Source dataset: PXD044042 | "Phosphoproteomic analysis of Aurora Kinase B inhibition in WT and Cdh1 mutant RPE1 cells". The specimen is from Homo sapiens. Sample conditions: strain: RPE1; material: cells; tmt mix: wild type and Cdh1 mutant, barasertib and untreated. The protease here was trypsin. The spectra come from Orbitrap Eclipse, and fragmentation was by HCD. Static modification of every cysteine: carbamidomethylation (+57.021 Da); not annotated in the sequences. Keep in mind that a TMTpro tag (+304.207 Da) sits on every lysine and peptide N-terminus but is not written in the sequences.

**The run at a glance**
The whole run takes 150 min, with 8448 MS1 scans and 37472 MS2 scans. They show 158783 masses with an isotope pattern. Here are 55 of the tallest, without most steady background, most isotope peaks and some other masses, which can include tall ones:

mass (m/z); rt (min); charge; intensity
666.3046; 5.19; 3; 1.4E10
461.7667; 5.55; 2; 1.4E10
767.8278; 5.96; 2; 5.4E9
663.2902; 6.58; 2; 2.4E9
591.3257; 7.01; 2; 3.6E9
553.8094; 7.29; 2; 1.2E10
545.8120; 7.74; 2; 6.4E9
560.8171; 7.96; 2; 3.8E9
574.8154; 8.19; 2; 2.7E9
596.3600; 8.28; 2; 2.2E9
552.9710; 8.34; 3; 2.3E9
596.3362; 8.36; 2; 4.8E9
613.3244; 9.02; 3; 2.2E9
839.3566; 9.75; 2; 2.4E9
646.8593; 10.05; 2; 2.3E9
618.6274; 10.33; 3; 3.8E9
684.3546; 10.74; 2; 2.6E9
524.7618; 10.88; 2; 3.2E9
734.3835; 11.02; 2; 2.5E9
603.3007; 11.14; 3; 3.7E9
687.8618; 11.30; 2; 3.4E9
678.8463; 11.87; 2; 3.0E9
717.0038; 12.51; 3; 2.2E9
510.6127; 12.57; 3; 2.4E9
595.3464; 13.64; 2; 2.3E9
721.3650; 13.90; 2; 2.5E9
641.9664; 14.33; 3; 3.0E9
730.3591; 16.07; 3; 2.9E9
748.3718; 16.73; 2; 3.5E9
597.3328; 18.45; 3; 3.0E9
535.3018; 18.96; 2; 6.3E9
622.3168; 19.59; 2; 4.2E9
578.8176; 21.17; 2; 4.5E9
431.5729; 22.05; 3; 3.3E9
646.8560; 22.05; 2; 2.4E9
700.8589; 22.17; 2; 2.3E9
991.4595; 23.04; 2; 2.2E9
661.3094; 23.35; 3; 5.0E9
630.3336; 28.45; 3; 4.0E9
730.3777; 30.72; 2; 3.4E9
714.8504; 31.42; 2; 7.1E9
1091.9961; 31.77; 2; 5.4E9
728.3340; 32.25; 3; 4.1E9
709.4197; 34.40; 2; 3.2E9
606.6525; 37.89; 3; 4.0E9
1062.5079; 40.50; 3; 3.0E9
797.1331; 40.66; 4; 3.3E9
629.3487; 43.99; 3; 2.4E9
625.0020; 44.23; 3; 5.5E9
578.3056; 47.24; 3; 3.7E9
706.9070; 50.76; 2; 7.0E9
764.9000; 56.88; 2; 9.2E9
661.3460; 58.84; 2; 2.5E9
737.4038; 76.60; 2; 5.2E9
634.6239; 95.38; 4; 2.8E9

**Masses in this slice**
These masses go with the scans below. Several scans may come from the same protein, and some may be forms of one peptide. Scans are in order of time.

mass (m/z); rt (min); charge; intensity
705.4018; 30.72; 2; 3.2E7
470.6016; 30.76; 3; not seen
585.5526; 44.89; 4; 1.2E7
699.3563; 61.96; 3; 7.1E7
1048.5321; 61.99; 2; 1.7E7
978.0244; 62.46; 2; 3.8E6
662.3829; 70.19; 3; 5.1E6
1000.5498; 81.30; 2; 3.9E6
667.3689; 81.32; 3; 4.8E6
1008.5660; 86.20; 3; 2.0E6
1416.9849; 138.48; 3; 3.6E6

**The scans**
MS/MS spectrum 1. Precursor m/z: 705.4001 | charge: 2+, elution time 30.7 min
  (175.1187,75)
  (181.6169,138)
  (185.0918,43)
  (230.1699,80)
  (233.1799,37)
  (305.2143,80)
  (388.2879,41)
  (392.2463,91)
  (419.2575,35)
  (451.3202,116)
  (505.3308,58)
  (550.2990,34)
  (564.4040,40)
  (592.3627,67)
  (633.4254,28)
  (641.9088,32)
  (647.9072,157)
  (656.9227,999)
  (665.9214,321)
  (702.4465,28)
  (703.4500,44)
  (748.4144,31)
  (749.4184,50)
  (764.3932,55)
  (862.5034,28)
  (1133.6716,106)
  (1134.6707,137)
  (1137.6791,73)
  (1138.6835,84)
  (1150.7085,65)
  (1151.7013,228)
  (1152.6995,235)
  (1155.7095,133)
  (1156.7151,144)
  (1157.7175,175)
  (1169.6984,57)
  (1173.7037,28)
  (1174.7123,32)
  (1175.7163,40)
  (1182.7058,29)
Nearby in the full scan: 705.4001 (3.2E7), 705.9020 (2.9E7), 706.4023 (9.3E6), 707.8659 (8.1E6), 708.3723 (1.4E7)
Assignments: 305.2143: tag ion | 392.2463: b1 | 451.3202: y1 | 505.3308: b2 | 564.4040: y2 | 592.3627: b3 | 633.4254: y3-H3PO4 | 748.4144: b5-H3PO4
Peptide call: SISSS[Phospho]LK - about even; alternatively SISS[Phospho]SLK - less likely; alternatively SLSSS[Phospho]LK - less likely
Protein: Transmembrane protein 184B (TMEM184B, Q9Y519) (or a close relative)

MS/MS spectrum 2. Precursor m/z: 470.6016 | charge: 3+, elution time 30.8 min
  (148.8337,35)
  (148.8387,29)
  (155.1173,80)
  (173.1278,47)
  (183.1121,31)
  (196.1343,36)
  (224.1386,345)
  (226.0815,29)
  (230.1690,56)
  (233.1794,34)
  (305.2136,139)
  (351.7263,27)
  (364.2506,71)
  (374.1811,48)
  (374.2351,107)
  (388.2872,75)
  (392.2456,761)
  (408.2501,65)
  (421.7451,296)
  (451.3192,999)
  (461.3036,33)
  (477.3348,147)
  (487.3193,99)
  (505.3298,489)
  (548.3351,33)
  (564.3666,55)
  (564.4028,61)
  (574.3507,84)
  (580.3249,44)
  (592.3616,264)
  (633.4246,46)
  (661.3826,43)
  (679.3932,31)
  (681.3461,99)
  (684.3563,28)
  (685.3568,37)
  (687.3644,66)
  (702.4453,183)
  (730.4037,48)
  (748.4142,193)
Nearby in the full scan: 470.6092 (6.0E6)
Assignments: 305.2136: tag ion | 364.2506: a1 | 392.2456: b1 | 451.3192: y1 | 477.3348: a2 | 487.3193: b2-H2O | 505.3298: b2 | 564.3666: a3 | 564.4028: y2 | 574.3507: b3-H2O | 592.3616: b3 | 633.4246: y3-H3PO4 | 661.3826: b4-H2O | 679.3932: b4 | 748.4142: b5-H3PO4
Peptide call: SISSS[Phospho]LK - more likely than not; alternatively SLSSS[Phospho]LK - less likely
I/L variants: identical fragment masses.
Protein: Transmembrane protein 184B (TMEM184B, Q9Y519) (or a close relative)

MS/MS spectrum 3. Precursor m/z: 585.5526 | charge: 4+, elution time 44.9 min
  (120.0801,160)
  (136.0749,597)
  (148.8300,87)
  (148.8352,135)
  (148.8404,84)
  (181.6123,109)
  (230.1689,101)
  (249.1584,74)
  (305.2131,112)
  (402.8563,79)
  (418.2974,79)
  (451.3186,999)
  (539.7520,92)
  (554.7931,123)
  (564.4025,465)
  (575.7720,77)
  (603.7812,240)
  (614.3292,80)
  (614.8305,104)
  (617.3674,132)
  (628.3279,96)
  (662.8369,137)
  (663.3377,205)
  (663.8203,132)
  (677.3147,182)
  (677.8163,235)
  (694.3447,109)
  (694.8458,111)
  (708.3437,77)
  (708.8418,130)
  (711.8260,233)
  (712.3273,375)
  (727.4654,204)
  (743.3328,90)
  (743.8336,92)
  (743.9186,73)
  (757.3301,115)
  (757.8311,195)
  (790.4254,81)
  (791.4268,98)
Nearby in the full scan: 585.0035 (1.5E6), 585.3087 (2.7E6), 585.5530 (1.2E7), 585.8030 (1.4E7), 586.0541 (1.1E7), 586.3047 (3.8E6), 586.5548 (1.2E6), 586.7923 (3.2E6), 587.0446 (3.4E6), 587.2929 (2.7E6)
Assignments: 120.0801: imm(F) | 136.0749: imm(Y) | 305.2131: tag ion | 402.8563: b8³⁺ | 451.3186: y1 | 539.7520: b6²⁺ | 554.7931: b8-H3PO4²⁺ | 564.4025: y2 | 603.7812: b8²⁺ | 617.3674: b3-H3PO4 | 628.3279: b9-H3PO4²⁺ | 677.3147: b9²⁺ | 677.8163: b9²⁺ isotope | 708.3437: b10-H3PO4²⁺ | 708.8418: b10-H3PO4²⁺ isotope | 727.4654: y3 | 757.3301: b10²⁺ | 757.8311: b10²⁺ isotope
Peptide call: SRS[Phospho]PHEAGFCVYLK - more likely than not; alternatively S[Phospho]RSPHEAGFCVYLK - less likely
The site of the modification is ambiguous.
Protein: RNA-binding protein 12 (RBM12, Q9NTZ6)

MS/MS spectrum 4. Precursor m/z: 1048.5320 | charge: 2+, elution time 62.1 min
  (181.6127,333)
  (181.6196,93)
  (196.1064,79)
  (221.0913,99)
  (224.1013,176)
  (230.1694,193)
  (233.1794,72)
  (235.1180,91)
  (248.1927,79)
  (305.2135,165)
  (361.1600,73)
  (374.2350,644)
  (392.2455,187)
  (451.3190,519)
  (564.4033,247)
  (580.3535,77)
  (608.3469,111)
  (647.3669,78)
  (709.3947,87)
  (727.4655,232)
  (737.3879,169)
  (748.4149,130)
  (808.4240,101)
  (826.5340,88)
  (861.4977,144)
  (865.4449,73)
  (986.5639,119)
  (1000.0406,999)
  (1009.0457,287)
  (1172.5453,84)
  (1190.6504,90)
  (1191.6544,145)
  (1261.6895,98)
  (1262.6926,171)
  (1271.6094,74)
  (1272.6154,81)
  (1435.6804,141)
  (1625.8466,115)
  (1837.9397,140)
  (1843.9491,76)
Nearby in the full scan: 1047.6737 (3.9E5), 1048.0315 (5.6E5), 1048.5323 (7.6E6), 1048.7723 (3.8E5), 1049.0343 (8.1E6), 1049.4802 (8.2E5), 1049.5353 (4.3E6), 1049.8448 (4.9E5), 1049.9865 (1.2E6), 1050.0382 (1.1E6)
Assignments: 305.2135: tag ion | 451.3190: y1 | 564.4033: y2 | 608.3469: b3-H3PO4 | 727.4655: y3 | 737.3879: b4-H3PO4 | 808.4240: b5-H3PO4 | 826.5340: y4 | 865.4449: b6-H3PO4 | 986.5639: y5 | 1172.5453: b8-H3PO4 | 1190.6504: y7 | 1261.6895: y8 | 1271.6094: b9-H3PO4 | 1272.6154: b9-H3PO4 isotope
Peptide call: S[Phospho]PHEAGFCVYLK - almost certain
Protein: RNA-binding protein 12 (RBM12, Q9NTZ6)

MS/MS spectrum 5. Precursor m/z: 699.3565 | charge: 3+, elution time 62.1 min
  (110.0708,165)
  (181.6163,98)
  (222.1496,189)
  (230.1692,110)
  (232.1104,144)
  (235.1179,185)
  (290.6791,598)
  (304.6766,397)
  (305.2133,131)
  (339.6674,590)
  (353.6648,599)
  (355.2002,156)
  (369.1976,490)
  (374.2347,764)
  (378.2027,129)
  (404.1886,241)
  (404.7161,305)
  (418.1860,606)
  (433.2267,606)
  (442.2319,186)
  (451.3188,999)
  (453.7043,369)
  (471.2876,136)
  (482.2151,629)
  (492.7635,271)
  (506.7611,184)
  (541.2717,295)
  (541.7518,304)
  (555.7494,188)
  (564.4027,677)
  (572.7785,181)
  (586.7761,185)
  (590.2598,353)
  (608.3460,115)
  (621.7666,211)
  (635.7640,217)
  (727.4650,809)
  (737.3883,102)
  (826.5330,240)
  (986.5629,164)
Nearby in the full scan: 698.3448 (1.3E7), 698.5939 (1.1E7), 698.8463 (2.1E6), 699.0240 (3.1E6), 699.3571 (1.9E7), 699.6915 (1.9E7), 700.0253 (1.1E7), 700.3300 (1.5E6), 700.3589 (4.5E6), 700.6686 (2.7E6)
Same neutral mass as scan 4, in a different charge state and at about the same time. The peaks in common include scan 4's y1, y2, y3, y4 and y5.
Assignments: 110.0708: imm(H) | 235.1179: internal PH | 304.6766: b3-H3PO4²⁺ | 305.2133: tag ion | 353.6648: b3²⁺ | 369.1976: b4-H3PO4²⁺ | 404.7161: b5-H3PO4²⁺ | 418.1860: b4²⁺ | 433.2267: b6-H3PO4²⁺ | 451.3188: y1 | 453.7043: b5²⁺ | 471.2876: b2-H3PO4 | 482.2151: b6²⁺ | 506.7611: b7-H3PO4²⁺ | 541.2717: a2 | 555.7494: b7²⁺ | 564.4027: y2 | 586.7761: b8-H3PO4²⁺ | 608.3460: b3-H3PO4 | 635.7640: b8²⁺ | 727.4650: y3 | 737.3883: b4-H3PO4 | 826.5330: y4 | 986.5629: y5
Peptide call: S[Phospho]PHEAGFCVYLK - almost certain
Protein: RNA-binding protein 12 (RBM12, Q9NTZ6)

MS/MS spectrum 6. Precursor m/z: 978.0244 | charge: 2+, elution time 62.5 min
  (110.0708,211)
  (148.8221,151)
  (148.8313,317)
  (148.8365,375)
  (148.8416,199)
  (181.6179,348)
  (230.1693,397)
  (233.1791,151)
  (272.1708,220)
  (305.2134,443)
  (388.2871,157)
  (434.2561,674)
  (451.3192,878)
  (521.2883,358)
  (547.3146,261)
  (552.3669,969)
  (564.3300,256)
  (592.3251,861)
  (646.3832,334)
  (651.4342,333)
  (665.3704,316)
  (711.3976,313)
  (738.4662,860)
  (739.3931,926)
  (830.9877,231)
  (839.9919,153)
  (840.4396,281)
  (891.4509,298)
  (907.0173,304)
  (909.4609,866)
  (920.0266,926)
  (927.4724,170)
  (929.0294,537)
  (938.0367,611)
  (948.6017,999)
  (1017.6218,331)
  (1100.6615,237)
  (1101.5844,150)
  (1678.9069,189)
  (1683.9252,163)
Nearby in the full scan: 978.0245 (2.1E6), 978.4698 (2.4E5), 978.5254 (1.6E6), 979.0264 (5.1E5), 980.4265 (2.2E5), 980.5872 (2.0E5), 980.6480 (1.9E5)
Assignments: 305.2134: tag ion | 434.2561: b1 | 451.3192: y1 | 521.2883: b2 | 552.3669: y2 | 564.3300: a3 | 592.3251: b3 | 651.4342: y3 | 711.3976: a4 | 738.4662: y4 | 739.3931: b4 | 840.4396: b5 | 909.4609: b6-H3PO4 | 929.0294: precursor-H3PO4²⁺ | 948.6017: y6 | 1017.6218: y7-H3PO4
Peptide call: ESAFTS[Phospho]PISVTK - almost certain
Protein: Vasculin-like protein 1 (GPBP1L1, Q9HC44)

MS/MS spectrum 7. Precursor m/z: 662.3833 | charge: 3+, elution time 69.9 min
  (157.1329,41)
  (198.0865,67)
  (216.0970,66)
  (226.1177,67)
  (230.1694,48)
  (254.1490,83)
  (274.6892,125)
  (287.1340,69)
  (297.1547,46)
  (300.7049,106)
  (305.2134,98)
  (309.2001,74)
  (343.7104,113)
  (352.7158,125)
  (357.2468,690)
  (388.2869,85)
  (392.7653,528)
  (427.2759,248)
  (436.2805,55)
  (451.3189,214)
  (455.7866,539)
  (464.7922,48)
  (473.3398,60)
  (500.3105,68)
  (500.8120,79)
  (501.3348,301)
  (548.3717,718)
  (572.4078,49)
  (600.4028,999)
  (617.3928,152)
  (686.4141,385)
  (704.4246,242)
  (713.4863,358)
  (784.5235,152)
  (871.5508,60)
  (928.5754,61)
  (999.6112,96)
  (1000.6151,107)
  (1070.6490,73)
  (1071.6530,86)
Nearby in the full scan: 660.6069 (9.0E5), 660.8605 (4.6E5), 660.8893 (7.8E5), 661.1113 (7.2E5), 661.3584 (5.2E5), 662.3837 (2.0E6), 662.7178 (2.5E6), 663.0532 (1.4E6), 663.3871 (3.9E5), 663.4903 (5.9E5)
Assignments: 198.0865: internal ASG-H2O | 216.0970: internal ASG | 274.6892: y2²⁺ | 287.1340: internal ASGA | 305.2134: tag ion | 309.2001: y3-H3PO4²⁺ | 352.7158: y4-H3PO4²⁺ | 451.3189: y1 | 473.3398: a2 | 501.3348: b2 | 548.3717: y2 | 572.4078: a3 | 600.4028: b3 | 617.3928: y3-H3PO4 | 704.4246: y4-H3PO4 | 713.4863: b4 | 784.5235: b5 | 871.5508: b6 | 928.5754: b7 | 999.6112: b8 | 1000.6151: b8 isotope | 1070.6490: b9 | 1071.6530: b9 isotope
Peptide call: PVVLASGAALSS[Phospho]PK - almost certain
Protein: Vasculin-like protein 1 (GPBP1L1, Q9HC44)

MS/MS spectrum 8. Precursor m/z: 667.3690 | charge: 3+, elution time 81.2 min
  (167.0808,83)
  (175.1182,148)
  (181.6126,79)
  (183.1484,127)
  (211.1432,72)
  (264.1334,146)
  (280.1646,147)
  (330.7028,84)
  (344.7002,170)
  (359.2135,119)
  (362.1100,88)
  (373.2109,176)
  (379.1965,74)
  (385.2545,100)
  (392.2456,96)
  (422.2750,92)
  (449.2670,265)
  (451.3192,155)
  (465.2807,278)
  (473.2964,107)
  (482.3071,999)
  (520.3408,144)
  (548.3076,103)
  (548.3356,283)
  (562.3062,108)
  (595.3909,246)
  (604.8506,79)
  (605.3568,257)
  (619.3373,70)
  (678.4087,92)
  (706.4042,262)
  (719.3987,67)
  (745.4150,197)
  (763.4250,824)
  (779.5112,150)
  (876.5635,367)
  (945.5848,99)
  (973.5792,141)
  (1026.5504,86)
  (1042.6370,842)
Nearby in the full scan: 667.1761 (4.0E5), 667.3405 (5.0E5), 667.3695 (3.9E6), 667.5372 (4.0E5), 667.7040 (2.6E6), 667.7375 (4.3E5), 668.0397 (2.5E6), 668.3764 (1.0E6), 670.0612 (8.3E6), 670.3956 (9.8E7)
Assignments: 175.1182: y1 | 183.1484: internal PI-CO | 211.1432: internal PI | 362.1100: internal PPS[Phospho] | 385.2545: y3 | 392.2456: b1 | 449.2670: b2 | 465.2807: y4-NH3 | 473.2964: y9-H3PO4²⁺ | 482.3071: y4 | 520.3408: a3 | 548.3356: b3 | 595.3909: y5 | 605.3568: b4 | 619.3373: y11²⁺ | 678.4087: a5 | 706.4042: b5 | 745.4150: b6-H2O | 763.4250: b6 | 779.5112: y7 | 876.5635: y8 | 945.5848: y9-H3PO4 | 1026.5504: b9-H3PO4 | 1042.6370: y10-H3PO4
Peptide call: SGVGTGPPS[Phospho]PIALPPLR - almost certain
Protein: Dual specificity tyrosine-phosphorylation-regulated kinase 2 (DYRK2, Q92630)

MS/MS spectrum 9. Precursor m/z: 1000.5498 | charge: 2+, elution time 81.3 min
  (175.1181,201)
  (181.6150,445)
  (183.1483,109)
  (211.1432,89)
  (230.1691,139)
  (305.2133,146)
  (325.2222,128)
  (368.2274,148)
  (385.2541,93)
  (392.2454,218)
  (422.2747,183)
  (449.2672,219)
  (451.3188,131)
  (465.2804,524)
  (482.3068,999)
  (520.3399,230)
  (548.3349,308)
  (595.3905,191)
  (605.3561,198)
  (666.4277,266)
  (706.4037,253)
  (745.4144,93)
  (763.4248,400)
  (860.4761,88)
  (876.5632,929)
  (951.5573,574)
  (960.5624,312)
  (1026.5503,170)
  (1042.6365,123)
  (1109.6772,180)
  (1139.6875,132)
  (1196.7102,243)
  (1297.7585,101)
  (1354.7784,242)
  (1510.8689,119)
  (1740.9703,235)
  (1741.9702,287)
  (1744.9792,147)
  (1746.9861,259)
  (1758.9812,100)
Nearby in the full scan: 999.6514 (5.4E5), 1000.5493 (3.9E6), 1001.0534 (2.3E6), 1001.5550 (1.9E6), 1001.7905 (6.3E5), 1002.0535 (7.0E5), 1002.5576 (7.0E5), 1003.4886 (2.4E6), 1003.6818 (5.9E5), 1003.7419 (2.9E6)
The same neutral mass as scan 8, at another charge and at about the same time. Shared peaks include that scan's b4, b5, b6, y1, y3, y4, y5 and y8.
Assignments: 175.1181: y1 | 183.1483: internal PI-CO | 211.1432: internal PI | 305.2133: tag ion | 368.2274: y3-NH3 | 385.2541: y3 | 392.2454: b1 | 449.2672: b2 | 465.2804: y4-NH3 | 482.3068: y4 | 520.3399: a3 | 548.3349: b3 | 595.3905: y5 | 605.3561: b4 | 666.4277: y6 | 706.4037: b5 | 745.4144: b6-H2O | 763.4248: b6 | 860.4761: b7 | 876.5632: y8 | 951.5573: precursor-H3PO4²⁺ | 1026.5503: b9-H3PO4 | 1042.6365: y10-H3PO4 | 1139.6875: y11-H3PO4 | 1196.7102: y12-H3PO4 | 1297.7585: y13-H3PO4 | 1354.7784: y14-H3PO4 | 1510.8689: y16-H3PO4
Peptide call: SGVGTGPPS[Phospho]PIALPPLR - almost certain
Protein: Dual specificity tyrosine-phosphorylation-regulated kinase 2 (DYRK2, Q92630)

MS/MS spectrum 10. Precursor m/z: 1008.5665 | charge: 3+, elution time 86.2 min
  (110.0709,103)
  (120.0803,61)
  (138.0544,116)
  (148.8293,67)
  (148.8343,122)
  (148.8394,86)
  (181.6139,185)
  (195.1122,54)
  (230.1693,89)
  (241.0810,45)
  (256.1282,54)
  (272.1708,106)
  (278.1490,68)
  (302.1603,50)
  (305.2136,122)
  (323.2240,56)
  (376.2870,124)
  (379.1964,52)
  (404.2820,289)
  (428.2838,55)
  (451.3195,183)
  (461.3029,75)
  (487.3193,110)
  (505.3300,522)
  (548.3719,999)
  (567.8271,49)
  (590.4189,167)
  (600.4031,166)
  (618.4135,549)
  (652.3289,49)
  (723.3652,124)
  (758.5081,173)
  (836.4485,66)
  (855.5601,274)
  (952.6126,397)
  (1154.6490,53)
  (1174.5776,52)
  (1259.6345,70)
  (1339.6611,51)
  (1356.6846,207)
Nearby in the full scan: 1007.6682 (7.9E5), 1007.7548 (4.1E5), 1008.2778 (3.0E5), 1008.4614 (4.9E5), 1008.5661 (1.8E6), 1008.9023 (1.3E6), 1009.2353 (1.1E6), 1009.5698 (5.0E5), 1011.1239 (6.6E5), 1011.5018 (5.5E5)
Assignments: 110.0709: imm(H) | 195.1122: internal PP | 305.2136: tag ion | 376.2870: a1 | 379.1964: internal PPPS | 404.2820: b1 | 428.2838: y5²⁺ | 451.3195: y1 | 487.3193: b2-H2O | 505.3300: b2 | 548.3719: y2 | 590.4189: a3 | 600.4031: b3-H2O | 618.4135: b3 | 758.5081: y4 | 855.5601: y5 | 952.6126: y6 | 1154.6490: y20-H3PO4²⁺
Peptide call: VTIPPPSSSVAISNHVT[Phospho]PPPIPK - less likely; alternatively VTIPPPS[Phospho]SSVAISNHVTPPPIPK - less likely; alternatively VTIPPPSS[Phospho]SVAISNHVTPPPIPK - less likely; alternatively VTIPPPSSS[Phospho]VAISNHVTPPPIPK - less likely
The site of the modification is ambiguous.
Protein: Adaptin ear-binding coat-associated protein 1 (NECAP1, Q8NC96)

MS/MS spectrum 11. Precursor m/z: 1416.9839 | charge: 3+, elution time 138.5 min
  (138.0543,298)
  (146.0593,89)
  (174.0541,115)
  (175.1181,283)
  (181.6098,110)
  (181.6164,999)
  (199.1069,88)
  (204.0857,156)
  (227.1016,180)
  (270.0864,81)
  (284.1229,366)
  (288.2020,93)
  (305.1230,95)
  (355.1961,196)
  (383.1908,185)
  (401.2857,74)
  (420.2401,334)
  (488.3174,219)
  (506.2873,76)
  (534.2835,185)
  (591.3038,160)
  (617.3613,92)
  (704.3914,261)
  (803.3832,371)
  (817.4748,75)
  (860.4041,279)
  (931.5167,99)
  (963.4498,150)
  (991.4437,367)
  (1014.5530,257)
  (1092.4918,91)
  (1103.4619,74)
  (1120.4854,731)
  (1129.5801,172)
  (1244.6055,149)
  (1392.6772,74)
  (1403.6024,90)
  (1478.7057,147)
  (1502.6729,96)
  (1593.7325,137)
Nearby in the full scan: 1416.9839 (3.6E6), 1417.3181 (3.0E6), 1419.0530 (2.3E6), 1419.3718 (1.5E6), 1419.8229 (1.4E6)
Assignments: nothing assigned
Peptide call: none found

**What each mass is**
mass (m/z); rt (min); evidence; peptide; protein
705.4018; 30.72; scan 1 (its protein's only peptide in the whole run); SISSS[Phospho]LK (site uncertain); TMEM184B (or a close relative) (rests on one peptide)
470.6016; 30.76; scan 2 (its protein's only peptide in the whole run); SISSS[Phospho]LK (I or L uncertain); TMEM184B (or a close relative) (rests on one peptide)
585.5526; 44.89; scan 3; SRS[Phospho]PHEAGFCVYLK (site uncertain); RBM12
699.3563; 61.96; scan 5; S[Phospho]PHEAGFCVYLK; RBM12
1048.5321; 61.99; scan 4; S[Phospho]PHEAGFCVYLK; RBM12
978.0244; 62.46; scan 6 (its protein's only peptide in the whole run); ESAFTS[Phospho]PISVTK; GPBP1L1 (rests on one peptide)
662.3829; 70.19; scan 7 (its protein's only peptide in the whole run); PVVLASGAALSS[Phospho]PK; GPBP1L1 (rests on one peptide)
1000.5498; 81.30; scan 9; SGVGTGPPS[Phospho]PIALPPLR; DYRK2
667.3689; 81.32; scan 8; SGVGTGPPS[Phospho]PIALPPLR; DYRK2
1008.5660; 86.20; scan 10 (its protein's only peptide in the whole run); VTIPPPSSSVAISNHVT[Phospho]PPPIPK (site uncertain); NECAP1 (rests on one peptide)
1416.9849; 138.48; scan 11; no label; -

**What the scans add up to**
- Scans 3, 4 and 5: 2 peptides of RNA-binding protein 12 (RBM12, Q9NTZ6). These scans cover residues 422-435 of its 932 residues.
- Scans 6 and 7: 2 peptides of Vasculin-like protein 1 (GPBP1L1, Q9HC44). These scans cover residues 269-294 of its 474 residues.